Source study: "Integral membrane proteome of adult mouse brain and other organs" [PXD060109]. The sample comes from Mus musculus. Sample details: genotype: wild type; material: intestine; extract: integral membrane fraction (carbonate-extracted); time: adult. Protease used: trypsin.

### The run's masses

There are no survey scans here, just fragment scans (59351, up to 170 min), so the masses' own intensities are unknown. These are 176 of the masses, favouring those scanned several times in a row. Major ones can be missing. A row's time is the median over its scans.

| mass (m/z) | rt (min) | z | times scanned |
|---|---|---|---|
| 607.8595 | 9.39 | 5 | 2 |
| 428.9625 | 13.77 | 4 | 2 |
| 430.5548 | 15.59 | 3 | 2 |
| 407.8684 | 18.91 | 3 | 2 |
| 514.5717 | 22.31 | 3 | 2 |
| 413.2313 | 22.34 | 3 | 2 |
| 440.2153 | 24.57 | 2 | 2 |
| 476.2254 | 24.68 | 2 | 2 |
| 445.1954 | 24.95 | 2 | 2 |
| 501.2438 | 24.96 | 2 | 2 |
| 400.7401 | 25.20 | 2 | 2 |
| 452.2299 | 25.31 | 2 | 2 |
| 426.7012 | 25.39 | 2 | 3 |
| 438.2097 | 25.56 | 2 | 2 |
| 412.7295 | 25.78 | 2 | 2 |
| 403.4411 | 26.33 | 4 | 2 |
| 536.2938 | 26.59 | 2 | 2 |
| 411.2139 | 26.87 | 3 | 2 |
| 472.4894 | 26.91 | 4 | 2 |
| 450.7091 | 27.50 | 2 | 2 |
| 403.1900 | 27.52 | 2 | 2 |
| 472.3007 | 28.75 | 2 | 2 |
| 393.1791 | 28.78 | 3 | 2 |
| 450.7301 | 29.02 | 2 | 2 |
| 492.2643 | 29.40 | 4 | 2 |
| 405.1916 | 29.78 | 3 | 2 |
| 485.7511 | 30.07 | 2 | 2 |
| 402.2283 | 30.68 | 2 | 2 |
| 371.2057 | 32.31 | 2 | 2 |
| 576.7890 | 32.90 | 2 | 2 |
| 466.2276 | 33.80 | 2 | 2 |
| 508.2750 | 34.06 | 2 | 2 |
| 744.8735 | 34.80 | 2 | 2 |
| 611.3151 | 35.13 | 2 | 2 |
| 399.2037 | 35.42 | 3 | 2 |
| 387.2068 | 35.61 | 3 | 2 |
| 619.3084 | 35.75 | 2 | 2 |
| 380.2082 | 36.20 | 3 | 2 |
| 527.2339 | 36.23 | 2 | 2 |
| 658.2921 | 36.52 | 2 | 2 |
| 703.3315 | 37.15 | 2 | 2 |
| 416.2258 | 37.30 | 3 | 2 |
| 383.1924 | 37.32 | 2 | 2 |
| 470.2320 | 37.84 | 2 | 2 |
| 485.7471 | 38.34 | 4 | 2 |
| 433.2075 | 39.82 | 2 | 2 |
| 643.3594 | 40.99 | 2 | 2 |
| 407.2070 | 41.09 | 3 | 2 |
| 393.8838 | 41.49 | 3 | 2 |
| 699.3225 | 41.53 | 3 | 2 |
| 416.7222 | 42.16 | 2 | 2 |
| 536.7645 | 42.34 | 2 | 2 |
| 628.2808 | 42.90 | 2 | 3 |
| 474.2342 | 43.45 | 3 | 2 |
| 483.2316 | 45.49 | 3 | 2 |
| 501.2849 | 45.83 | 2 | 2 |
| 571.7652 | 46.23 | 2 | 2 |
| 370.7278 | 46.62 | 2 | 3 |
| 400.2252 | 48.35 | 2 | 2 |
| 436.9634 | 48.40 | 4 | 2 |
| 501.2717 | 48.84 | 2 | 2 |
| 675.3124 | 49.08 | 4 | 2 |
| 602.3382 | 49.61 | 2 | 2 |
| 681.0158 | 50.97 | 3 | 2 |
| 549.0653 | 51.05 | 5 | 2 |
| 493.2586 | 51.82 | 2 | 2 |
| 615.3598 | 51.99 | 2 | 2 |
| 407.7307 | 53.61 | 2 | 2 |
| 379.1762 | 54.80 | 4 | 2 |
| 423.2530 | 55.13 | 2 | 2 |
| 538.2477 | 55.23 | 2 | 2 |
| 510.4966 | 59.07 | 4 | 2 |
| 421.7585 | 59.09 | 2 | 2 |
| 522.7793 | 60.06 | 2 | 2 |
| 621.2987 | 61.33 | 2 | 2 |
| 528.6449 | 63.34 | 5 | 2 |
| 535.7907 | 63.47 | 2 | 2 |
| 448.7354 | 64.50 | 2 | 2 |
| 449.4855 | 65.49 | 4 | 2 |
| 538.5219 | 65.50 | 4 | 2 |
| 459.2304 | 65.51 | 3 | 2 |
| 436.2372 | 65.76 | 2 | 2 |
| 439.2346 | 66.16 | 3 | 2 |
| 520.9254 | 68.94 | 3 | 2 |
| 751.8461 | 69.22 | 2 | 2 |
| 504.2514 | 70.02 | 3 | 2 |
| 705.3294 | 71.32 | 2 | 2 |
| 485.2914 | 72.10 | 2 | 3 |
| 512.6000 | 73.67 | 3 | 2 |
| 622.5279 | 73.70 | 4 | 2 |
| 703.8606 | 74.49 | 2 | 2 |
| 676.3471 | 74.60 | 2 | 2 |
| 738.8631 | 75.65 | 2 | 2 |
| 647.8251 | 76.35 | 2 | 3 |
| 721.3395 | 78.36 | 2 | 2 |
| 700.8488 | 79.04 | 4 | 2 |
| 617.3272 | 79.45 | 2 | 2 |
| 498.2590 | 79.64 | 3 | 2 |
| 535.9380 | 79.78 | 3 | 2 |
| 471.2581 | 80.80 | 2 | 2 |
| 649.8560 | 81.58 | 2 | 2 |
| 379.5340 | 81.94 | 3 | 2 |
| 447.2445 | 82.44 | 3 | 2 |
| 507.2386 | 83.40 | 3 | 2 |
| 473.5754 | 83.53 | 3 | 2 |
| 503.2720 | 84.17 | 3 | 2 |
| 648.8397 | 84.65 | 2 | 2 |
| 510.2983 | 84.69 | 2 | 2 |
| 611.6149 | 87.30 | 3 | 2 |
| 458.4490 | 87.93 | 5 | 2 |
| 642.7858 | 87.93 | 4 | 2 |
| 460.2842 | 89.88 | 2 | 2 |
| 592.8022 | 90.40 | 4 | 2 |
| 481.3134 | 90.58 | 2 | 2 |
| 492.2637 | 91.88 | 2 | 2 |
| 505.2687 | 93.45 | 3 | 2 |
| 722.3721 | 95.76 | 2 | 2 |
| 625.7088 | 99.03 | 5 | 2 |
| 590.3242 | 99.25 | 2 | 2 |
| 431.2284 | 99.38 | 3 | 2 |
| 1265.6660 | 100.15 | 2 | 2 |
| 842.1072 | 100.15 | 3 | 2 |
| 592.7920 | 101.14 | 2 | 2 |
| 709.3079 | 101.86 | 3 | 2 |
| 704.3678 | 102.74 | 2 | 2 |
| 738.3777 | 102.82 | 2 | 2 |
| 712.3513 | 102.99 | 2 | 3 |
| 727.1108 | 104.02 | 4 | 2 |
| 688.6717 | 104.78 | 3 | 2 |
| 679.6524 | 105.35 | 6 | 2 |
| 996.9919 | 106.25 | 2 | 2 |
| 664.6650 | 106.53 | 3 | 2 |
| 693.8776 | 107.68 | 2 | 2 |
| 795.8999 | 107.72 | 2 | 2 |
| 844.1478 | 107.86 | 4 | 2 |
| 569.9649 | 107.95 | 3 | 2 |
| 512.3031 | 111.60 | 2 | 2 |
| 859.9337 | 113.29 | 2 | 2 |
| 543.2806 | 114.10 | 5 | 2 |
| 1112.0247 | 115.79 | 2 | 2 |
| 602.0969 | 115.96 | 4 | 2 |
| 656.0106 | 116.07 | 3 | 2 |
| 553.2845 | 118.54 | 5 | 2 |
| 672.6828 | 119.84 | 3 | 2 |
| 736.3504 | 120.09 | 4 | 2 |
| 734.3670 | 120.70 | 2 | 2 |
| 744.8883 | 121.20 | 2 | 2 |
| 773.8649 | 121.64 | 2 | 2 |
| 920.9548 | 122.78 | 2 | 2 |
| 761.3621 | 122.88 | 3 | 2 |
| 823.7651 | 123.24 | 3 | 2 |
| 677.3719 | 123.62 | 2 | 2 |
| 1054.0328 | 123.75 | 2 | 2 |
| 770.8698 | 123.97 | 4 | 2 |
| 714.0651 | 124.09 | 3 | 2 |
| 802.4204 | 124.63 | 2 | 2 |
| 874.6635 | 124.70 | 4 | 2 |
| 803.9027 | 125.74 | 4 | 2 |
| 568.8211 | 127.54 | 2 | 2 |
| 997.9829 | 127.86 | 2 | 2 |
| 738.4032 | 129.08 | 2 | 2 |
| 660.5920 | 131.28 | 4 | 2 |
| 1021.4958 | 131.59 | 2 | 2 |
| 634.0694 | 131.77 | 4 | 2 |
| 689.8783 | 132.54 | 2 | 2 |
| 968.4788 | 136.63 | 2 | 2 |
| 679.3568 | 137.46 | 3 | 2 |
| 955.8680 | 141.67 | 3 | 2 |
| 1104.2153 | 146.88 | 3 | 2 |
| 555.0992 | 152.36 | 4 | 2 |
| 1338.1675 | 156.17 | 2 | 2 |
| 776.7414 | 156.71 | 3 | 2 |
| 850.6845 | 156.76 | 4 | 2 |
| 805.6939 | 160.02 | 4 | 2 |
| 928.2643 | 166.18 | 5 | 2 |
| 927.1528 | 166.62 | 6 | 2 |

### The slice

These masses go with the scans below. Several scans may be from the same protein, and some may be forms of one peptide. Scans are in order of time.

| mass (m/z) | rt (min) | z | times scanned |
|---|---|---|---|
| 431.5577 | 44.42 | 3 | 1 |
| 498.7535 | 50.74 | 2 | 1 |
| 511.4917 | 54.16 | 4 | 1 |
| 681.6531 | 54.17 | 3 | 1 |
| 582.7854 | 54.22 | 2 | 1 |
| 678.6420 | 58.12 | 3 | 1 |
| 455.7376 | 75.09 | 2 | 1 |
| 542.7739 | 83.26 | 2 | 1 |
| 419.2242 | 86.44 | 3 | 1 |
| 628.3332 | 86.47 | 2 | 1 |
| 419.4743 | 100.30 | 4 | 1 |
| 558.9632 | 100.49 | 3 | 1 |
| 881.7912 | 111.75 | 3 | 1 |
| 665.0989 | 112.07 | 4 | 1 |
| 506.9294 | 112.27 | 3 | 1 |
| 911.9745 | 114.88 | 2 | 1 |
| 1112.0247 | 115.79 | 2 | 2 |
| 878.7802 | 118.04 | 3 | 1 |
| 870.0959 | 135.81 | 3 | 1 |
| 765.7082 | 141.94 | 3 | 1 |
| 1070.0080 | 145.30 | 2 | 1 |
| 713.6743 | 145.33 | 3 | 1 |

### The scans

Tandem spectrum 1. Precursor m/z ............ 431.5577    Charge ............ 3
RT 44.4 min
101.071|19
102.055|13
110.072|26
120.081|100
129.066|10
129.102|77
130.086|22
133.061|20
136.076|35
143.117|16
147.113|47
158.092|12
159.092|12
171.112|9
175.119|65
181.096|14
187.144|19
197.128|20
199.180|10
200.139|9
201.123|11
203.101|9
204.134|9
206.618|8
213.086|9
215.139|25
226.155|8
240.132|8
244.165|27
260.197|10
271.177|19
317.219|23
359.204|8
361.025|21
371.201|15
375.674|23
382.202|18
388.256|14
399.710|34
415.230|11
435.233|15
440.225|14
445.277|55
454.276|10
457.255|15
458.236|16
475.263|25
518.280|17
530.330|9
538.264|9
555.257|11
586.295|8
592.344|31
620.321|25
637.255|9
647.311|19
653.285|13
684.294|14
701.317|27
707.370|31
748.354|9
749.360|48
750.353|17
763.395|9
Labelled peaks: 101.07 [Q immonium] | 120.08 [b3-H2O++] | 129.10 [y1-H2O+] | 130.09 [y1-NH3+] | 147.11 [y1+] | 200.14 [b2+] | 240.13 [b3-NH3+] | 260.20 [y2+] | 317.22 [y3+] | 371.20 [b5+] | 388.26 [y4+] | 440.23 [b6-H2O+] | 445.28 [y5+] | 458.24 [b6+] | 538.26 [y12-H2O++] | 586.30 [b7+] | 592.34 [y6+] | 684.29 [b8-NH3+] | 701.32 [b8+] | 707.37 [y7+]
Best hit: KAGGGSQDFGAGLK
Conf.: secure

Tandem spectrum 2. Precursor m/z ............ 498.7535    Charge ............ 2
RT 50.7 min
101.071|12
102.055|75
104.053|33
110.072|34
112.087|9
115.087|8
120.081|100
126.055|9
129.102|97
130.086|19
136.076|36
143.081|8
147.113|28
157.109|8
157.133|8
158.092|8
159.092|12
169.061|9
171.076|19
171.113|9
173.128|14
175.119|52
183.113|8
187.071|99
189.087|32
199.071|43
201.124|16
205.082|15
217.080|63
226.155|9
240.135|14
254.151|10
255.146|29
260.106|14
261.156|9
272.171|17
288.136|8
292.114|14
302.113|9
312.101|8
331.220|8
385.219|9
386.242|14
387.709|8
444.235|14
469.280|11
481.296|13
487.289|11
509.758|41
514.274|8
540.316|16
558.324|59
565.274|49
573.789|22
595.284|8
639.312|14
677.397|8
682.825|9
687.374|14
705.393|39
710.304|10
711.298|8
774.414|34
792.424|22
Labelled peaks: 102.06 [E immonium] | 120.08 [F immonium] | 187.07 [y2-H2O+] | 205.08 [y2+] | 292.11 [y3+] | 386.24 [b4+] | 387.71 [b8-H2O++] | 469.28 [b5-H2O+] | 487.29 [b5+] | 540.32 [b6-H2O+] | 558.32 [b6+] | 677.40 [a7+] | 705.39 [b7+] | 774.41 [b8-H2O+] | 792.42 [b8+]
Best hit: KSAVTAFSEG
Conf.: secure

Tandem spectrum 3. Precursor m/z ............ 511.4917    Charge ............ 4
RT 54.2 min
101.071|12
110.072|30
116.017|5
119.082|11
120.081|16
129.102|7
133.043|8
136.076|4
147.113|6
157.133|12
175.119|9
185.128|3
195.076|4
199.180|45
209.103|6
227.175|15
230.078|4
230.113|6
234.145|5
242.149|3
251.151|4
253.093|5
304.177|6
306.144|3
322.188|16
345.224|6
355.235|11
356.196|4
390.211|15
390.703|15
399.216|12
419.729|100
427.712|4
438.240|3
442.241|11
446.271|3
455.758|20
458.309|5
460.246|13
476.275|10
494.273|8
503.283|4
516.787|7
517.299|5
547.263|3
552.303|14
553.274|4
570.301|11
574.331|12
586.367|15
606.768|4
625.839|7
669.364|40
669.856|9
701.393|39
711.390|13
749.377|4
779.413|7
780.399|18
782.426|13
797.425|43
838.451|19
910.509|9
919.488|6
Labelled peaks: 101.07 [Q immonium] | 110.07 [H immonium] | 120.08 [F immonium] | 133.04 [C(cam) immonium] | 175.12 [y1+] | 230.11 [b2+] | 242.15 [internal-AAV] | 306.14 [internal-SFA] | 356.20 [y7++] | 446.27 [y4+] | 460.25 [y9++] | 516.79 [y10++] | 552.30 [y11++] | 574.33 [y6+] | 625.84 [y12++] | 669.36 [y13++] | 711.39 [y7+] | 749.38 [y14++] | 782.43 [y8+] | 919.49 [y9+]
Best hit: TQDNSC[Carbamidomethyl]SFALHAHGAAVTR
Conf.: secure
Looks chimeric with: ALHDQLGLR [z=2] - 185.13 [b2+] | 322.19 [b3+] | 345.22 [y3+] | 458.31 [y4+] | 586.37 [y5+] | 701.39 [y6+] | 838.45 [y7+]

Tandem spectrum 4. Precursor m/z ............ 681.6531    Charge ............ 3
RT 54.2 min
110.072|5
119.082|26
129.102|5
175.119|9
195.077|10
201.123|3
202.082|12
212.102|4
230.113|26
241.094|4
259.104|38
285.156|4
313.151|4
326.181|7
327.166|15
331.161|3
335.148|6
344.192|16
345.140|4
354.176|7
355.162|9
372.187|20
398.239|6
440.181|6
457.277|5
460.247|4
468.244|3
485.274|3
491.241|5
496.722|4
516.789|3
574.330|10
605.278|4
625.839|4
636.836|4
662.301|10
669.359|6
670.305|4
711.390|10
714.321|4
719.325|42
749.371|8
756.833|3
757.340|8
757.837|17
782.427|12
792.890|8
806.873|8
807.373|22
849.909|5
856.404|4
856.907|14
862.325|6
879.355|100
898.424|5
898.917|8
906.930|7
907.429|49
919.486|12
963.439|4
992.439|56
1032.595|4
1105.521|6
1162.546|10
Same neutral mass as scan 3, at another charge and at about the same time. Recurring here: scan 3's y7+, y8+, y9+, y9++, y10++, y12++, y13++ and y14++.
Labelled peaks: 110.07 [H immonium] | 175.12 [y1+] | 212.10 [b2-H2O+] | 230.11 [b2+] | 345.14 [b3+] | 460.25 [y9++] | 516.79 [y10++] | 574.33 [y6+] | 625.84 [y12++] | 669.36 [y13++] | 711.39 [y7+] | 749.37 [y14++] | 782.43 [y8+] | 792.89 [y15++] | 849.91 [y16++] | 898.42 [y17-H2O++] | 898.92 [y17-NH3++] | 907.43 [y17++] | 919.49 [y9+]
Best hit: TQDNSC[Carbamidomethyl]SFALHAHGAAVTR
Conf.: secure
Looks chimeric with: SNGLIC[Carbamidomethyl]GGNGVC[Carbamidomethyl]R [z=2] - 202.08 [b2+] | 259.10 [b3+] | 335.15 [y2+] | 372.19 [b4+] | 485.27 [b5+] | 491.24 [y4+] | 662.30 [y6+] | 719.33 [y7+] | 879.36 [y8+] | 992.44 [y9+] | 1105.52 [y10+] | 1162.55 [y11+]

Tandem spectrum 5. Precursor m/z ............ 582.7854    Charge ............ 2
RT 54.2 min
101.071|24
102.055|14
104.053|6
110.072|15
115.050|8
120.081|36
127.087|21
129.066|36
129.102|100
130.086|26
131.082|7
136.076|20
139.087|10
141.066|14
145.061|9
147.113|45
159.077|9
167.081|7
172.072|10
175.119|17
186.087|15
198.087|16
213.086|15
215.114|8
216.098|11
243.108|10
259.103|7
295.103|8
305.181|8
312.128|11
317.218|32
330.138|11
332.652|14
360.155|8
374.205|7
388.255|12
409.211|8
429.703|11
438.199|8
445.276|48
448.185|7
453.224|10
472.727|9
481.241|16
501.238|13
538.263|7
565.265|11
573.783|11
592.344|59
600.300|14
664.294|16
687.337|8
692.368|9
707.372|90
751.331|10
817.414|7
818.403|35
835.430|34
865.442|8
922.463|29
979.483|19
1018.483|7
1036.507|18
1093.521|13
Relative to scan 1, the neutral mass is about 128.10 Da lighter. Shared peaks include scan 1's y1+, y3+, y4+, y5+, y6+ and y7+. Shifted by that mass: that scan's b5+ to 243.11 (b4+ here), b6+ to 330.14 (b5+ here).
Labelled peaks: 101.07 [a2+] | 115.05 [internal-GG] | 120.08 [F immonium] | 129.07 [b2+] | 129.10 [y1-H2O+] | 130.09 [y1-NH3+] | 145.06 [internal-GS] | 147.11 [y1+] | 172.07 [internal-GGG] | 186.09 [b3+] | 198.09 [internal-SQ-H2O] | 215.11 [a4+] | 216.10 [internal-SQ] | 243.11 [b4+] | 259.10 [internal-GGGS] | 312.13 [b5-H2O+] | 317.22 [y3+] | 330.14 [b5+] | 388.26 [y4+] | 409.21 [y8-H2O++] | 445.28 [y5+] | 448.19 [internal-QDFG] | 453.22 [y9-NH3++] | 481.24 [y10-H2O++] | 538.26 [y12-H2O++] | 573.78 [precursor-H2O++] | 592.34 [y6+] | 707.37 [y7+] | 817.41 [y8-H2O+] | 818.40 [y8-NH3+] | 835.43 [y8+] | 922.46 [y9+] | 979.48 [y10+] | 1036.51 [y11+] | 1093.52 [y12+]
Best hit: AGGGSQDFGAGLK
Conf.: secure

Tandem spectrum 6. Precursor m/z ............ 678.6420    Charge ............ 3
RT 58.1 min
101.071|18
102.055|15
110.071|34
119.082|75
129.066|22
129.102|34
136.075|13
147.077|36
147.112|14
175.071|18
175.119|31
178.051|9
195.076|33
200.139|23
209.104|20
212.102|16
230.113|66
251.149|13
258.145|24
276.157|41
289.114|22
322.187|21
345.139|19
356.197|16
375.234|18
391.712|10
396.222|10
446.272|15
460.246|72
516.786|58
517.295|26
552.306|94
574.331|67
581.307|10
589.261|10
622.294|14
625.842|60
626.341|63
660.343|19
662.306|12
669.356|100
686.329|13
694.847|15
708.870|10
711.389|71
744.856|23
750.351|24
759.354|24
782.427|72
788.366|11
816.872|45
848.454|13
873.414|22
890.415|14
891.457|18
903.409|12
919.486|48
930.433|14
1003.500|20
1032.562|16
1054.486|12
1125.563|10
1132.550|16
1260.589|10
Relative to scan 4, the neutral mass is about 9.03 Da lighter. Recurring here: that scan's y6+, y7+, y8+, y9+, y9++, y10++, y12++ and y13++. Shifted by that mass, divided by the ion's charge: that scan's y14++ to 744.86, y15++ to 788.37.
Labelled peaks: 101.07 [Q immonium] | 110.07 [H immonium] | 129.07 [internal-GA] | 175.12 [y1+] | 209.10 [internal-HA] | 212.10 [b2-H2O+] | 230.11 [b2+] | 251.15 [internal-LH] | 322.19 [internal-ALH] | 345.14 [b3+] | 356.20 [y7++] | 375.23 [y3+] | 391.71 [y8++] | 446.27 [y4+] | 460.25 [y9++] | 516.79 [y10++] | 552.31 [y11++] | 574.33 [y6+] | 625.84 [y12++] | 626.34 [y12++ 13C] | 660.34 [y13-H2O++] | 669.36 [y13++] | 711.39 [y7+] | 744.86 [y14++] | 782.43 [y8+] | 788.37 [y15++] | 919.49 [y9+] | 1032.56 [y10+]
Best hit: TQDNSC[Trioxidation]SFALHAHGAAVTR
Conf.: probable

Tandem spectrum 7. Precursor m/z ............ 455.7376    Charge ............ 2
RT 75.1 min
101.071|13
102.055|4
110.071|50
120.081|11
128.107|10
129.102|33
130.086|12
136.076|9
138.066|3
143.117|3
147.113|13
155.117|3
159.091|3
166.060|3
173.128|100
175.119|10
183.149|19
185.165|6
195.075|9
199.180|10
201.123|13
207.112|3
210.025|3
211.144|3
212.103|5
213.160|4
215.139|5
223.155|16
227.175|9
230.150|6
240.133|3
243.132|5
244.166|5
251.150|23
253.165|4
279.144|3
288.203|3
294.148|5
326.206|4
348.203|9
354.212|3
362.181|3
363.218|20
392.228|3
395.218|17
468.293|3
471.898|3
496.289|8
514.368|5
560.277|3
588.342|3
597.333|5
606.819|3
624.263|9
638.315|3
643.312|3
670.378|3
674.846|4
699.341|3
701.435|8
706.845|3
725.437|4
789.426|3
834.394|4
Labelled peaks: none
Best hit: no confident match

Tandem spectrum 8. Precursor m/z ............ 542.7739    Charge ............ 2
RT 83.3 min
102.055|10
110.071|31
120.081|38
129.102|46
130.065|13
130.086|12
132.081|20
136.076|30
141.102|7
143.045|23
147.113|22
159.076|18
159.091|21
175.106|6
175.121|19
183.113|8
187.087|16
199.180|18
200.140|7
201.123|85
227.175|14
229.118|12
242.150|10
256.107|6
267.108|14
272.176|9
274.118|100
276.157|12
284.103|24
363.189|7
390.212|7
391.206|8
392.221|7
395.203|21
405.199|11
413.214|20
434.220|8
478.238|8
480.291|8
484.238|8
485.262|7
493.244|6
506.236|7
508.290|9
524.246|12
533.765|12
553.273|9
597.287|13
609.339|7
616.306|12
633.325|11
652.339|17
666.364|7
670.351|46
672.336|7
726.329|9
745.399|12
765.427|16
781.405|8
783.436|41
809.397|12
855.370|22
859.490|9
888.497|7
Labelled peaks: 102.06 [E immonium] | 110.07 [H immonium] | 159.09 [W immonium] | 175.11 [y2+] | 274.12 [a2+] | 276.16 [y3+] | 284.10 [b2-H2O+] | 392.22 [y7++] | 395.20 [y4-H2O+] | 405.20 [b6++] | 413.21 [y4+] | 484.24 [b8++] | 485.26 [y8++] | 508.29 [internal-IKEH] | 524.25 [y5-H2O+] | 533.77 [precursor-H2O++] | 652.34 [y6-H2O+] | 670.35 [y6+] | 672.34 [b5+] | 765.43 [y7-H2O+] | 783.44 [y7+] | 809.40 [b6+]
Best hit: DWIKEHTGV
Conf.: secure

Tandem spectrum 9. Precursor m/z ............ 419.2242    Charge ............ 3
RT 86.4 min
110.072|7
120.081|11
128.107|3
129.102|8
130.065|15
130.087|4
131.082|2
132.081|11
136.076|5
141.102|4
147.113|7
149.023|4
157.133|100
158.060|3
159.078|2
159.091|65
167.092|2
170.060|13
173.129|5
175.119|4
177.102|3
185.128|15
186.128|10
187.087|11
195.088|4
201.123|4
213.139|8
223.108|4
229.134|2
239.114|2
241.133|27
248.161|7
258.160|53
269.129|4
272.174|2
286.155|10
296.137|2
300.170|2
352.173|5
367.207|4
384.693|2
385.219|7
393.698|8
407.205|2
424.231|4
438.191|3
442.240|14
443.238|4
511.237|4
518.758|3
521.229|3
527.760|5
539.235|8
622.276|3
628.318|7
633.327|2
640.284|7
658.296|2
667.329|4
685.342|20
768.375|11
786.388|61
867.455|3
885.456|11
Labelled peaks: 110.07 [H immonium] | 129.10 [y1-H2O+] | 130.09 [y1-NH3+] | 147.11 [y1+] | 157.13 [a2+] | 159.09 [W immonium] | 167.09 [internal-GH-CO] | 173.13 [internal-VT-CO] | 185.13 [b2+] | 195.09 [internal-GH] | 201.12 [internal-VT] | 239.11 [internal-HT] | 248.16 [y2+] | 258.16 [internal-WV-CO] | 272.17 [internal-IW-CO] | 286.16 [internal-WV] | 296.14 [internal-GHT] | 300.17 [internal-IW] | 367.21 [y3-H2O+] | 384.69 [y7-H2O++] | 385.22 [y3+] | 393.70 [y7++] | 424.23 [y4-H2O+] | 438.19 [internal-GWGH] | 442.24 [y4+] | 527.76 [y9-NH3++] | 628.32 [y5+] | 667.33 [y6-H2O+] | 685.34 [y6+] | 768.38 [y7-H2O+] | 786.39 [y7+] | 867.46 [y8-H2O+] | 885.46 [y8+]
Best hit: AIWVTGWGHTK
Conf.: secure

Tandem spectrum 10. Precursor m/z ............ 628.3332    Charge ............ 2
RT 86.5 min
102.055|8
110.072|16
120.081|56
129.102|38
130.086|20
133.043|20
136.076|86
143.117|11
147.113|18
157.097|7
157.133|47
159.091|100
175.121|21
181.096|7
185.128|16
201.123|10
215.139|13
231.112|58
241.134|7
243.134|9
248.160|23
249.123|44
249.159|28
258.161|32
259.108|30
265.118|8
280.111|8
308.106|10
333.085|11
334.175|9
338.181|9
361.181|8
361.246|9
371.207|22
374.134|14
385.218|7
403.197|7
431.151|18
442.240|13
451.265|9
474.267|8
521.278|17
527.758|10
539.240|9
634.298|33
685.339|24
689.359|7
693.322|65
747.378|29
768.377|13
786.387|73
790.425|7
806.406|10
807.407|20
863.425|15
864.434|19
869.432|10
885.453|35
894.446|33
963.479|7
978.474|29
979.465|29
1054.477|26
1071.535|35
Same neutral mass as scan 9, at another charge and at about the same time. Recurring here: scan 9's b2+, y1+, y2+, y3+, y4+, y6+, y7+ and y8+.
Labelled peaks: 110.07 [H immonium] | 129.10 [y1-H2O+] | 130.09 [y1-NH3+] | 147.11 [y1+] | 157.13 [a2+] | 159.09 [W immonium] | 185.13 [b2+] | 248.16 [y2+] | 371.21 [b3+] | 385.22 [y3+] | 442.24 [y4+] | 527.76 [y9-NH3++] | 685.34 [y6+] | 768.38 [y7-H2O+] | 786.39 [y7+] | 885.45 [y8+] | 1071.54 [y9+]
Best hit: AIWVTGWGHTK
Conf.: secure

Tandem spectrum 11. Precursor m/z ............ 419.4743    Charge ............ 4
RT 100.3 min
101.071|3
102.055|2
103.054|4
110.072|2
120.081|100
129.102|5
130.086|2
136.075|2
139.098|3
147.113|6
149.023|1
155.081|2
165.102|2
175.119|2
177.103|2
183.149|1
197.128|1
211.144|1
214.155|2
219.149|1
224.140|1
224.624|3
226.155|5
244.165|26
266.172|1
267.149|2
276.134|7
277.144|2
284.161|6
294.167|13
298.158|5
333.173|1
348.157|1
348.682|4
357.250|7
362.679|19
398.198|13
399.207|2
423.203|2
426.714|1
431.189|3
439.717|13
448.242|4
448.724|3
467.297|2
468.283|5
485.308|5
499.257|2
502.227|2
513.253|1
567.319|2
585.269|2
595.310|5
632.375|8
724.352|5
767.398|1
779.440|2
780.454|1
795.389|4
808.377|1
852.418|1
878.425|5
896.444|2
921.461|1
Labelled peaks: 101.07 [Q immonium] | 102.06 [E immonium] | 110.07 [H immonium] | 120.08 [F immonium] | 129.10 [y1-H2O+] | 130.09 [y1-NH3+] | 147.11 [y1+] | 155.08 [internal-PG] | 183.15 [internal-LP-CO] | 211.14 [internal-LP] | 224.62 [b4++] | 226.16 [y2-H2O+] | 244.17 [y2+] | 266.17 [a2+] | 276.13 [internal-FQ] | 294.17 [b2+] | 298.16 [b5++] | 348.16 [internal-FEA] | 357.25 [y3+] | 362.68 [b6++] | 398.20 [b7++] | 423.20 [internal-FFQ] | 431.19 [internal-PGFE] | 439.72 [b8-H2O++] | 448.24 [b4+] | 448.72 [b8++] | 467.30 [y4-H2O+] | 468.28 [y4-NH3+] | 485.31 [y4+] | 502.23 [internal-PGFEA] | 513.25 [b9-H2O++] | 595.31 [b5+] | 632.38 [y5+] | 724.35 [b6+] | 767.40 [a7+] | 779.44 [y6+] | 795.39 [b7+] | 878.43 [b8-H2O+] | 896.44 [b8+]
Best hit: RHPGFEATFFQLPK
Conf.: secure

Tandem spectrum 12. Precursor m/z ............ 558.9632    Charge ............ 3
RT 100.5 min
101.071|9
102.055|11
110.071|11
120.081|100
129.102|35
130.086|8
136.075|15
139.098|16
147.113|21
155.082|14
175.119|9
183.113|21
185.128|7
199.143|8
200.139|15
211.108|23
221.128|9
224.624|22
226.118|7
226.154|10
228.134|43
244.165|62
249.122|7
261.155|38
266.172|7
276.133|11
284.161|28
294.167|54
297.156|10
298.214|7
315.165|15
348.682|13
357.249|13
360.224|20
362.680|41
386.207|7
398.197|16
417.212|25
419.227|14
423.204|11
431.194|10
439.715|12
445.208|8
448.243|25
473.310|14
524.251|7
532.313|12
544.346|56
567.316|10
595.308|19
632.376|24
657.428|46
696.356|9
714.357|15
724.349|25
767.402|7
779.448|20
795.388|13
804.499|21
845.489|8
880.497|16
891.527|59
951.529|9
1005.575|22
The same neutral mass as scan 11, in a different charge state and at about the same time. Shared peaks include that scan's b6++, b7+, b7++, y1+, y2+, y3+, y5+ and y6+.
Labelled peaks: 101.07 [Q immonium] | 102.06 [E immonium] | 110.07 [H immonium] | 120.08 [F immonium] | 129.10 [y1-H2O+] | 130.09 [y1-NH3+] | 147.11 [y1+] | 155.08 [internal-PG] | 221.13 [internal-TF-CO] | 224.62 [b4++] | 226.15 [y2-H2O+] | 244.17 [y2+] | 249.12 [internal-TF] | 266.17 [a2+] | 276.13 [internal-FQ] | 294.17 [b2+] | 357.25 [y3+] | 362.68 [b6++] | 398.20 [b7++] | 423.20 [internal-FFQ] | 431.19 [internal-PGFE] | 439.72 [b8-H2O++] | 448.24 [b4+] | 524.25 [internal-TFFQ] | 567.32 [a5+] | 595.31 [b5+] | 632.38 [y5+] | 696.36 [a6+] | 724.35 [b6+] | 779.45 [y6+] | 795.39 [b7+] | 880.50 [y7+] | 951.53 [y8+]
Best hit: RHPGFEATFFQLPK
Conf.: secure
Looks chimeric with: LNSFIALVNK [z=2] - 228.13 [b2+] | 261.16 [y2+] | 315.17 [b3+] | 360.22 [y3+] | 473.31 [y4+] | 544.35 [y5+] | 657.43 [y6+] | 804.50 [y7+] | 891.53 [y8+] | 1005.58 [y9+]

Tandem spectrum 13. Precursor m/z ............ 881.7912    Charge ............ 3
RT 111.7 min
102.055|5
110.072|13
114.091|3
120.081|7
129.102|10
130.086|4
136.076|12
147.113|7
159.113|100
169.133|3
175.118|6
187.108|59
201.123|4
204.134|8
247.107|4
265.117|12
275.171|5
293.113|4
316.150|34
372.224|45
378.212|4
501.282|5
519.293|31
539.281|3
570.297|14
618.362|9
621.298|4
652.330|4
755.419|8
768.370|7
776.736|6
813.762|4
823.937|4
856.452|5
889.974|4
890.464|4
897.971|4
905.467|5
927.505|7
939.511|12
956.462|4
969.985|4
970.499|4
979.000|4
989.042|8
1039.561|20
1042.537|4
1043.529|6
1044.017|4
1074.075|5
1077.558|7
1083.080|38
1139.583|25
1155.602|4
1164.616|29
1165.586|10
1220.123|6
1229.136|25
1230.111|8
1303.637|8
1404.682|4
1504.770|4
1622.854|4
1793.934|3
Labelled peaks: 102.06 [E immonium] | 110.07 [H immonium] | 120.08 [F immonium] | 129.10 [y1-H2O+] | 130.09 [y1-NH3+] | 136.08 [Y immonium] | 147.11 [y1+] | 159.11 [a2+] | 187.11 [b2+] | 201.12 [internal-TV] | 204.13 [y2+] | 265.12 [internal-EY-CO] | 275.17 [y3+] | 293.11 [internal-EY] | 316.15 [b3+] | 372.22 [y4+] | 378.21 [y7++] | 519.29 [y5+] | 570.30 [y11++] | 618.36 [y6+] | 621.30 [internal-PDATHV] | 755.42 [y7+] | 889.97 [y16++] | 927.51 [y9+] | 939.51 [y17++] | 989.04 [y18++] | 1039.56 [y19++] | 1042.54 [y10+] | 1074.08 [y20-H2O++] | 1083.08 [y20++] | 1139.58 [y11+] | 1155.60 [y21-H2O++] | 1164.62 [y21++] | 1220.12 [y22-H2O++] | 1229.14 [y22++] | 1504.77 [b13+] | 1622.85 [y15+]
Best hit: SVEYSTVVRPIC[Carbamidomethyl]LPDATHVFPAGK
Conf.: secure

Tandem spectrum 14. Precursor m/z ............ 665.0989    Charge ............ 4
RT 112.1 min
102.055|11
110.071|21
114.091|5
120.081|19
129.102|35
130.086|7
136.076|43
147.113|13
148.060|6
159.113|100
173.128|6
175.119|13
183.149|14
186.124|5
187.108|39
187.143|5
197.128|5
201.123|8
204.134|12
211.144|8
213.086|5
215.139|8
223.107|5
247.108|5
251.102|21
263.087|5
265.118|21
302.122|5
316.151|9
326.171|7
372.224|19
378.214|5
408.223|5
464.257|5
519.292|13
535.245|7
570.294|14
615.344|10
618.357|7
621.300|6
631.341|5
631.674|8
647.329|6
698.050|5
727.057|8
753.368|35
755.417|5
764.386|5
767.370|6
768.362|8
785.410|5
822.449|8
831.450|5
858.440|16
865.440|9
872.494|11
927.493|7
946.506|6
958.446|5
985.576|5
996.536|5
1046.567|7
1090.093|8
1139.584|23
Against scan 13, the neutral mass is about 14.01 Da heavier. Recurring here: that scan's y4+, y5+, y6+, y7+, y7++, y9+, y11+ and y11++. Moved by the same mass, divided by the ion's charge: scan 13's y17++ to 946.51, y19++ to 1046.57, y20++ to 1090.09.
Labelled peaks: 102.06 [E immonium] | 110.07 [H immonium] | 120.08 [F immonium] | 129.10 [y1-H2O+] | 130.09 [y1-NH3+] | 136.08 [Y immonium] | 147.11 [y1+] | 159.11 [a2+] | 173.13 [internal-TV-CO] | 183.15 [internal-PI-CO] | 186.12 [y2-H2O+] | 187.11 [b2+] | 201.12 [internal-TV] | 204.13 [y2+] | 211.14 [internal-PI] | 213.09 [internal-PD] | 223.11 [internal-YS-CO] | 251.10 [internal-YS] | 316.15 [b3+] | 326.17 [internal-LPD] | 372.22 [y4+] | 378.21 [y7++] | 464.26 [y9++] | 519.29 [y5+] | 570.29 [y11++] | 618.36 [y6+] | 621.30 [internal-PDATHV] | 631.34 [y17+++] | 631.67 [y17+++ 13C] | 698.05 [y19+++] | 727.06 [y20+++] | 755.42 [y7+] | 865.44 [b8+] | 927.49 [y9+] | 946.51 [y17++] | 1046.57 [y19++] | 1090.09 [y20++] | 1139.58 [y11+]
Best hit: SVEYSTVVR[Methyl]PIC[Carbamidomethyl]LPDATHVFPAGK
Conf.: favoured

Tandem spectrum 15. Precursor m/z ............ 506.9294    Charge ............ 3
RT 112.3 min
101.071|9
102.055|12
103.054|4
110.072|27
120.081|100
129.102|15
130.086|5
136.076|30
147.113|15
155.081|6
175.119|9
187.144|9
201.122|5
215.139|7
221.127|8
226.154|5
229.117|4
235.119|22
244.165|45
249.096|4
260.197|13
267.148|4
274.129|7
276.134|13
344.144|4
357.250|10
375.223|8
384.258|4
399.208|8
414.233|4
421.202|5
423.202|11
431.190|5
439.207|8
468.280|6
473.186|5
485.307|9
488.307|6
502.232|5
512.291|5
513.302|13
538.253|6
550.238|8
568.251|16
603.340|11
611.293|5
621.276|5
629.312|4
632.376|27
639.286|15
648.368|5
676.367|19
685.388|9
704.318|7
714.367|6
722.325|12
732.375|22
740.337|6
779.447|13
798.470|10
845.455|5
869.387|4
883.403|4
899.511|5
Relative to scan 12, the neutral mass is about 156.10 Da lighter. Recurring here: that scan's y1+, y2+, y3+, y5+ and y6+. Moved by the same mass: scan 12's b5+ to 439.21 (b4+ here), b6+ to 568.25 (b5+ here), b7+ to 639.29 (b6+ here).
Labelled peaks: 101.07 [Q immonium] | 102.06 [E immonium] | 110.07 [H immonium] | 120.08 [F immonium] | 129.10 [y1-H2O+] | 130.09 [y1-NH3+] | 147.11 [y1+] | 155.08 [internal-PG] | 226.15 [y2-H2O+] | 235.12 [b2+] | 244.17 [y2+] | 274.13 [b3-H2O+] | 276.13 [internal-FQ] | 357.25 [y3+] | 421.20 [b4-H2O+] | 423.20 [internal-FFQ] | 431.19 [internal-PGFE] | 439.21 [b4+] | 468.28 [y4-NH3+] | 485.31 [y4+] | 502.23 [internal-PGFEA] | 550.24 [b5-H2O+] | 568.25 [b5+] | 611.29 [a6+] | 621.28 [b6-H2O+] | 629.31 [b11-H2O++] | 632.38 [y5+] | 639.29 [b6+] | 722.33 [b7-H2O+] | 740.34 [b7+] | 779.45 [y6+] | 869.39 [b8-H2O+]
Best hit: HPGFEATFFQLPK
Conf.: secure
Looks chimeric with: KAALEYLEDIDLK [z=3] - 260.20 [y2+] | 375.22 [y3+] | 384.26 [b4+] | 488.31 [y4+] | 513.30 [b5+] | 676.37 [b6+] | 732.38 [y6+] | 845.46 [y7+]

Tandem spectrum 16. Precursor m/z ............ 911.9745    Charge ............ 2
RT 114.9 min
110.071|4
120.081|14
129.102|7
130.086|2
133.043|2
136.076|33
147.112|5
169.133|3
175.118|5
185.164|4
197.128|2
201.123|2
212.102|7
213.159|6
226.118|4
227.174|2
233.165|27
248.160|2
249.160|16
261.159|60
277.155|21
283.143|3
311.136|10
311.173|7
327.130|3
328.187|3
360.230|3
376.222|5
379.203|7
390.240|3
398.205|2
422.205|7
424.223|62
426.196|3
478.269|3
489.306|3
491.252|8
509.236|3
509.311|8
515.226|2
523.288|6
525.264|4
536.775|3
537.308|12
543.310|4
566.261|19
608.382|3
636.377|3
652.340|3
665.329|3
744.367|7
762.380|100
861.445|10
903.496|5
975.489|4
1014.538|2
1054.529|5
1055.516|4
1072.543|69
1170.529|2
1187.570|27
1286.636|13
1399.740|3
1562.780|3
Labelled peaks: 120.08 [F immonium] | 129.10 [y1-H2O+] | 130.09 [y1-NH3+] | 136.08 [Y immonium] | 147.11 [y1+] | 169.13 [internal-VP-CO] | 185.16 [internal-LV-CO] | 197.13 [internal-VP] | 212.10 [internal-PN] | 213.16 [internal-LV] | 233.17 [a2+] | 248.16 [y2+] | 249.16 [internal-YL-CO] | 261.16 [b2+] | 277.16 [internal-YL] | 283.14 [internal-FY-CO] | 311.14 [internal-FY] | 311.17 [internal-PNV] | 327.13 [internal-DPN] | 328.19 [internal-LVD] | 376.22 [internal-YLV] | 422.21 [y3+] | 424.22 [b3+] | 426.20 [internal-VDPN] | 491.25 [internal-YLVD] | 509.24 [y4+] | 509.31 [a4+] | 515.23 [internal-PVGSC[Propionamide]] | 523.29 [internal-FYLV] | 536.78 [y10++] | 537.31 [b4+] | 566.26 [y5+] | 608.38 [a5+] | 636.38 [b5+] | 665.33 [y6+] | 744.37 [y7-H2O+] | 762.38 [y7+] | 861.45 [y8+] | 975.49 [y9+] | 1054.53 [y10-H2O+] | 1055.52 [y10-NH3+] | 1072.54 [y10+] | 1170.53 [y11-NH3+] | 1187.57 [y11+] | 1286.64 [y12+] | 1399.74 [y13+] | 1562.78 [y14+]
Best hit: LFYLVDPNVPVGSC[Propionamide]TK
Conf.: probable

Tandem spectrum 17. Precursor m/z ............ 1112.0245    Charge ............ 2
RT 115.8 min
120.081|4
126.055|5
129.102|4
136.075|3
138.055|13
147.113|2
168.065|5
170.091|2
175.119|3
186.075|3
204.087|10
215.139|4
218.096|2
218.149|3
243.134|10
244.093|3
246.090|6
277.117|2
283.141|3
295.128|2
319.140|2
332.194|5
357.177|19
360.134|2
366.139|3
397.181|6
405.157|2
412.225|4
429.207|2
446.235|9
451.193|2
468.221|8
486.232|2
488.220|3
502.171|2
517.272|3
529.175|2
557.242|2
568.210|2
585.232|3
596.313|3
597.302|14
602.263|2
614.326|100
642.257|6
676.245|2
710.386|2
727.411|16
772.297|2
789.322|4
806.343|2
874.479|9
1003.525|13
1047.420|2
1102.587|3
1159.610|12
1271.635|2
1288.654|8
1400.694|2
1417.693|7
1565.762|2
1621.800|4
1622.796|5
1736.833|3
Labelled peaks: 120.08 [F immonium] | 129.10 [y1-H2O+] | 147.11 [y1+] | 215.14 [a2+] | 218.10 [internal-NM-CO] | 218.15 [y2+] | 243.13 [b2+] | 244.09 [internal-EN] | 246.09 [internal-NM] | 277.12 [internal-FE] | 283.14 [internal-PAN] | 319.14 [internal-NGF] | 332.19 [y3+] | 357.18 [b3+] | 360.13 [internal-NMN] | 397.18 [internal-PANN] | 429.21 [y4-NH3+] | 446.24 [y4+] | 468.22 [internal-PANNA] | 488.22 [b4+] | 517.27 [y5+] | 585.23 [b5-NH3+] | 597.30 [y6-NH3+] | 602.26 [b5+] | 614.33 [y6+] | 642.26 [b6-NH3+] | 710.39 [y7-NH3+] | 727.41 [y7+] | 789.32 [b7-NH3+] | 806.34 [b7+] | 874.48 [y8+] | 1003.53 [y9+] | 1047.42 [b9-NH3+] | 1102.59 [y10+] | 1159.61 [y11+] | 1271.64 [y12-NH3+] | 1288.65 [y12+] | 1417.69 [y13+] | 1621.80 [y15+] | 1622.80 [y15+ 13C]
Best hit: LENMNGFEEGVEFLPANNAK
Conf.: secure

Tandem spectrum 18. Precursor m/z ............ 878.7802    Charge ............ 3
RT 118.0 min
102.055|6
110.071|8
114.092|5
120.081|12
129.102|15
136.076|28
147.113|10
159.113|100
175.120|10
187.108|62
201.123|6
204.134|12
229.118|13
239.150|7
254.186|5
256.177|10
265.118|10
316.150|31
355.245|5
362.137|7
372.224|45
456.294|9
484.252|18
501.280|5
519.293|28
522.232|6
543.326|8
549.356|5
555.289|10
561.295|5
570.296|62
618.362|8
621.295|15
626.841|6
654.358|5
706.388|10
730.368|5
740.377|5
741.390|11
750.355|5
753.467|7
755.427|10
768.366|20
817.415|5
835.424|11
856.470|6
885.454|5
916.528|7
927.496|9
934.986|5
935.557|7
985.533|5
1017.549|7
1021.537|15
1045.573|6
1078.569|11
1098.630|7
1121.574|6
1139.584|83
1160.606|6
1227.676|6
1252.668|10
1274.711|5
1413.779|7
Relative to scan 13, the neutral mass is about 9.03 Da lighter. Recurring here: that scan's y1+, y2+, y4+, y5+, y6+, y7+, y11+ and y11++. Moved by the same mass, divided by the ion's charge: that scan's y16++ to 885.45, y17++ to 934.99, y20++ to 1078.57.
Labelled peaks: 102.06 [E immonium] | 110.07 [H immonium] | 120.08 [F immonium] | 129.10 [y1-H2O+] | 136.08 [Y immonium] | 147.11 [y1+] | 159.11 [a2+] | 187.11 [b2+] | 201.12 [internal-TV] | 204.13 [y2+] | 229.12 [internal-VE] | 256.18 [internal-VR] | 316.15 [b3+] | 355.25 [internal-VVR] | 362.14 [internal-PIC[Trioxidation]] | 372.22 [y4+] | 456.29 [internal-TVVR] | 519.29 [y5+] | 522.23 [internal-PDATH] | 561.30 [y11-H2O++] | 570.30 [y11++] | 618.36 [y6+] | 621.30 [internal-PDATHV] | 626.84 [y12++] | 755.43 [y7+] | 856.47 [y8+] | 885.45 [y16++] | 934.99 [y17++] | 1021.54 [b9+] | 1078.57 [y20++] | 1121.57 [y11-H2O+] | 1139.58 [y11+] | 1252.67 [y12+]
Best hit: SVEYSTVVRPIC[Trioxidation]LPDATHVFPAGK
Conf.: probable

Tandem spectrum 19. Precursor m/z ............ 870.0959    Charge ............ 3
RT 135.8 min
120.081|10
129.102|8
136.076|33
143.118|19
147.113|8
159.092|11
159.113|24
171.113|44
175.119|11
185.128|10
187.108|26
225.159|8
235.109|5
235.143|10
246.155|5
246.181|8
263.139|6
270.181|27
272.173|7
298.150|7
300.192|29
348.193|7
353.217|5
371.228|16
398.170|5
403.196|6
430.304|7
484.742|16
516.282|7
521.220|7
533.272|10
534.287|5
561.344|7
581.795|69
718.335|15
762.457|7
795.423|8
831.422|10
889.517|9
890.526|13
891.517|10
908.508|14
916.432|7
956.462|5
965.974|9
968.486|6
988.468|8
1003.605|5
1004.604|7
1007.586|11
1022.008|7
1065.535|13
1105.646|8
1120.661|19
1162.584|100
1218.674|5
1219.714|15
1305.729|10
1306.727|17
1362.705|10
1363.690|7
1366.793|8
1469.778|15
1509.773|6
Labelled peaks: 120.08 [F immonium] | 136.08 [Y immonium] | 159.09 [W immonium] | 159.11 [a2+] | 175.12 [y1+] | 185.13 [internal-IA] | 187.11 [b2+] | 235.11 [internal-AY] | 300.19 [b3+] | 348.19 [internal-IAY] | 353.22 [b4-H2O+] | 371.23 [b4+] | 398.17 [internal-AYY] | 484.74 [y8++] | 516.28 [b5-H2O+] | 533.27 [y9++] | 534.29 [b5+] | 581.80 [y10++] | 718.34 [y6+] | 831.42 [y7+] | 956.46 [y16++] | 968.49 [y8+] | 1065.54 [y9+] | 1162.58 [y10+] | 1362.71 [y12+] | 1509.77 [y13+]
Best hit: SVIAYYWSEFSIPPHLAEEVDR
Conf.: secure

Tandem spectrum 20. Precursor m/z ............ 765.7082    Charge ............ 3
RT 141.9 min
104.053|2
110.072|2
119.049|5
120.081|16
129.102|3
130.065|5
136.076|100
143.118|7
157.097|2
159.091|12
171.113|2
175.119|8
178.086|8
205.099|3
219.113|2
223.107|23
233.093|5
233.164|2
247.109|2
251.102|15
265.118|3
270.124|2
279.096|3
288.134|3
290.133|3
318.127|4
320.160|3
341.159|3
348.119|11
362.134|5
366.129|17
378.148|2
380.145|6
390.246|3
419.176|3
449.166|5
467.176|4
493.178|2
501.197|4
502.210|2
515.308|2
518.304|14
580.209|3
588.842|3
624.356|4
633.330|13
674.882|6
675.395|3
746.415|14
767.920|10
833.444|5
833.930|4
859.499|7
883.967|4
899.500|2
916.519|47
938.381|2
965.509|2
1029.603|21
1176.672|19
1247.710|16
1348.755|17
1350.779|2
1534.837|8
Labelled peaks: 104.05 [M immonium] | 120.08 [F immonium] | 136.08 [Y immonium] | 143.12 [internal-LG-CO] | 159.09 [W immonium] | 171.11 [internal-LG] | 175.12 [y1+] | 219.11 [internal-AF] | 223.11 [a2+] | 233.09 [b2-H2O+] | 247.11 [internal-YT-H2O] | 251.10 [b2+] | 265.12 [internal-YT] | 270.12 [internal-WT-H2O] | 279.10 [internal-DY] | 288.13 [internal-WT] | 290.13 [internal-MW-CO] | 318.13 [internal-MW] | 320.16 [internal-TAF] | 348.12 [b3-H2O+] | 362.13 [internal-DYT-H2O] | 366.13 [b3+] | 380.15 [internal-DYT] | 390.25 [y3+] | 419.18 [internal-TMW] | 467.18 [internal-SDYT] | 515.31 [y9++] | 518.30 [y4+] | 588.84 [y10++] | 624.36 [y11++] | 633.33 [y5+] | 674.88 [y12++] | 746.42 [y6+] | 767.92 [y13++] | 833.44 [y14++] | 859.50 [y7+] | 883.97 [y15++] | 899.50 [y8-NH3+] | 916.52 [y8+] | 1029.60 [y9+] | 1176.67 [y10+] | 1247.71 [y11+] | 1348.76 [y12+] | 1534.84 [y13+]
Best hit: YSDYTMWTAFLGLLDQSKR
Conf.: secure

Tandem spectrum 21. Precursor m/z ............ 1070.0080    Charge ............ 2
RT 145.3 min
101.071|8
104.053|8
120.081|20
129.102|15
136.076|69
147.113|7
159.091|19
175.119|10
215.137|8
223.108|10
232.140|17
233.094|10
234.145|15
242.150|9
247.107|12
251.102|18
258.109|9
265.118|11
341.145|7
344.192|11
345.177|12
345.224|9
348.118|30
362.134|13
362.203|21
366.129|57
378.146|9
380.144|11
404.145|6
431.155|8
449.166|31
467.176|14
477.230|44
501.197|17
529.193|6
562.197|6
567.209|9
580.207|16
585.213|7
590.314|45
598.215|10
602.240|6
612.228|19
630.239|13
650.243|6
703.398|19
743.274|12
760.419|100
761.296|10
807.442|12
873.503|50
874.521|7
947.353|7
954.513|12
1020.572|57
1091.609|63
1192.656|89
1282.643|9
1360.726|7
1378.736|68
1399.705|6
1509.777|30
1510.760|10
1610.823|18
Against scan 20, this peptide measures about 156.10 Da lighter. The peaks in common include scan 20's b2+ and b3+. Moved by the same mass: that scan's y3+ to 234.15 (y2+ here), y4+ to 362.20 (y3+ here), y5+ to 477.23 (y4+ here), y6+ to 590.31 (y5+ here), y7+ to 703.40 (y6+ here).
Labelled peaks: 101.07 [Q immonium] | 104.05 [M immonium] | 120.08 [F immonium] | 129.10 [y1-H2O+] | 136.08 [Y immonium] | 147.11 [y1+] | 159.09 [W immonium] | 223.11 [a2+] | 233.09 [b2-H2O+] | 234.15 [y2+] | 247.11 [internal-YT-H2O] | 251.10 [b2+] | 265.12 [internal-YT] | 344.19 [y3-H2O+] | 345.18 [y3-NH3+] | 348.12 [b3-H2O+] | 362.13 [internal-DYT-H2O] | 362.20 [y3+] | 366.13 [b3+] | 380.14 [internal-DYT] | 467.18 [internal-SDYT] | 477.23 [y4+] | 501.20 [a4+] | 529.19 [b4+] | 590.31 [y5+] | 612.23 [b5-H2O+] | 630.24 [b5+] | 703.40 [y6+] | 743.27 [b6-H2O+] | 760.42 [y7+] | 873.50 [y8+] | 947.35 [b7+] | 1020.57 [y9+] | 1091.61 [y10+] | 1192.66 [y11+] | 1360.73 [y12-H2O+] | 1378.74 [y12+] | 1509.78 [y13+] | 1610.82 [y14+]
Best hit: YSDYTMWTAFLGLLDQSK
Conf.: secure

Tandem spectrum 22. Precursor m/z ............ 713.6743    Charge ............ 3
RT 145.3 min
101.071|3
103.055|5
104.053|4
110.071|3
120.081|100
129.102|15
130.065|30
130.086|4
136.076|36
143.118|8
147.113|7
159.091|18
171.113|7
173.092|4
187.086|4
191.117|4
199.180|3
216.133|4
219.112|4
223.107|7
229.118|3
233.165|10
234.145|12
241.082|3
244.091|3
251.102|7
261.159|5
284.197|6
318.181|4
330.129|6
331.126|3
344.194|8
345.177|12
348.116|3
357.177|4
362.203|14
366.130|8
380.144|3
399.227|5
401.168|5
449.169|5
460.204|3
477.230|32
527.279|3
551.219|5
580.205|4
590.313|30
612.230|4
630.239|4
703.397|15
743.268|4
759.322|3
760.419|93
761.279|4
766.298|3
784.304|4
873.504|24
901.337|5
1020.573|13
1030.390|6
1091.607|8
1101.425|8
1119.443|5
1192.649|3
Same neutral mass as scan 21, in a different charge state and at about the same time. The peaks in common include that scan's y4+, y5+, y6+, y7+, y8+, y9+, y10+ and y11+.
Labelled peaks: 101.07 [Q immonium] | 104.05 [M immonium] | 120.08 [F immonium] | 129.10 [y1-H2O+] | 130.09 [y1-NH3+] | 136.08 [Y immonium] | 143.12 [internal-LG-CO] | 147.11 [y1+] | 159.09 [W immonium] | 171.11 [internal-LG] | 173.09 [y3-NH3++] | 191.12 [internal-AF-CO] | 216.13 [y2-H2O+] | 219.11 [internal-AF] | 223.11 [a2+] | 229.12 [internal-LD] | 233.17 [internal-FL-CO] | 234.15 [y2+] | 244.09 [internal-DQ] | 251.10 [b2+] | 261.16 [internal-FL] | 284.20 [internal-LGL] | 318.18 [internal-FLG] | 331.13 [internal-DQS] | 344.19 [y3-H2O+] | 345.18 [y3-NH3+] | 348.12 [b3-H2O+] | 357.18 [internal-LDQ] | 362.20 [y3+] | 366.13 [b3+] | 380.14 [internal-DYT] | 460.20 [y4-NH3+] | 477.23 [y4+] | 590.31 [y5+] | 612.23 [b5-H2O+] | 630.24 [b5+] | 703.40 [y6+] | 743.27 [b6-H2O+] | 760.42 [y7+] | 761.28 [b6+] | 873.50 [y8+] | 1020.57 [y9+] | 1030.39 [b8-H2O+] | 1091.61 [y10+] | 1101.43 [b9-H2O+] | 1119.44 [b9+] | 1192.65 [y11+]
Best hit: YSDYTMWTAFLGLLDQSK
Conf.: secure

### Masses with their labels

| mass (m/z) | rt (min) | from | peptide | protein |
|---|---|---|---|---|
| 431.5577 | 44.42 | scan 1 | KAGGGSQDFGAGLK | St14 |
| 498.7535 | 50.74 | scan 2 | KSAVTAFSEG | St14 |
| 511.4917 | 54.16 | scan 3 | TQDNSC[Carbamidomethyl]SFALHAHGAAVTR | St14 |
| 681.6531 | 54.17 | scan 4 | TQDNSC[Carbamidomethyl]SFALHAHGAAVTR | St14 |
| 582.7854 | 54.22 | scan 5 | AGGGSQDFGAGLK | St14 |
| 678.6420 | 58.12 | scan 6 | TQDNSC[Trioxidation]SFALHAHGAAVTR | St14 |
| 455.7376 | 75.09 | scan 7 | unassigned | - |
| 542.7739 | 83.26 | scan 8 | DWIKEHTGV | St14 |
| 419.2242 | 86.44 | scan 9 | AIWVTGWGHTK | St14 |
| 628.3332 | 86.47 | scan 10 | AIWVTGWGHTK | St14 |
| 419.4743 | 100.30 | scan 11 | RHPGFEATFFQLPK | St14 |
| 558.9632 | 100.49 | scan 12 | RHPGFEATFFQLPK | St14 |
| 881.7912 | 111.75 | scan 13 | SVEYSTVVRPIC[Carbamidomethyl]LPDATHVFPAGK | St14 |
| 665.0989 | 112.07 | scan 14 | SVEYSTVVR[Methyl]PIC[Carbamidomethyl]LPDATHVFPAGK (uncertain) | St14, if the peptide is right |
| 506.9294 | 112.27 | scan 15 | HPGFEATFFQLPK | St14 |
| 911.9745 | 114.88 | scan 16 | LFYLVDPNVPVGSC[Propionamide]TK | St14 |
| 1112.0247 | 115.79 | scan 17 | LENMNGFEEGVEFLPANNAK | St14 |
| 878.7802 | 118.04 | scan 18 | SVEYSTVVRPIC[Trioxidation]LPDATHVFPAGK | St14 |
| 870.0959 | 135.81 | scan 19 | SVIAYYWSEFSIPPHLAEEVDR | St14 |
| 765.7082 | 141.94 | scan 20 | YSDYTMWTAFLGLLDQSKR | St14 |
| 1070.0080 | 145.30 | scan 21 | YSDYTMWTAFLGLLDQSK | St14 |
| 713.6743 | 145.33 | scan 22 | YSDYTMWTAFLGLLDQSK | St14 |

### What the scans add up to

- Scans 1, 2, 3, 4, 5, 6, 8, 9, 10, 11, 12, 13, 15, 16, 17, 18, 19, 20, 21 and 22: 14 peptides of Suppressor of tumorigenicity 14 protein homolog (St14, P56677). These scans cover residues 8-21, 26-45, 140-171, 209-227, 323-336, 384-399, 666-684, 720-754 and 847-855 of its 855 residues. Scan 14 may belong here too.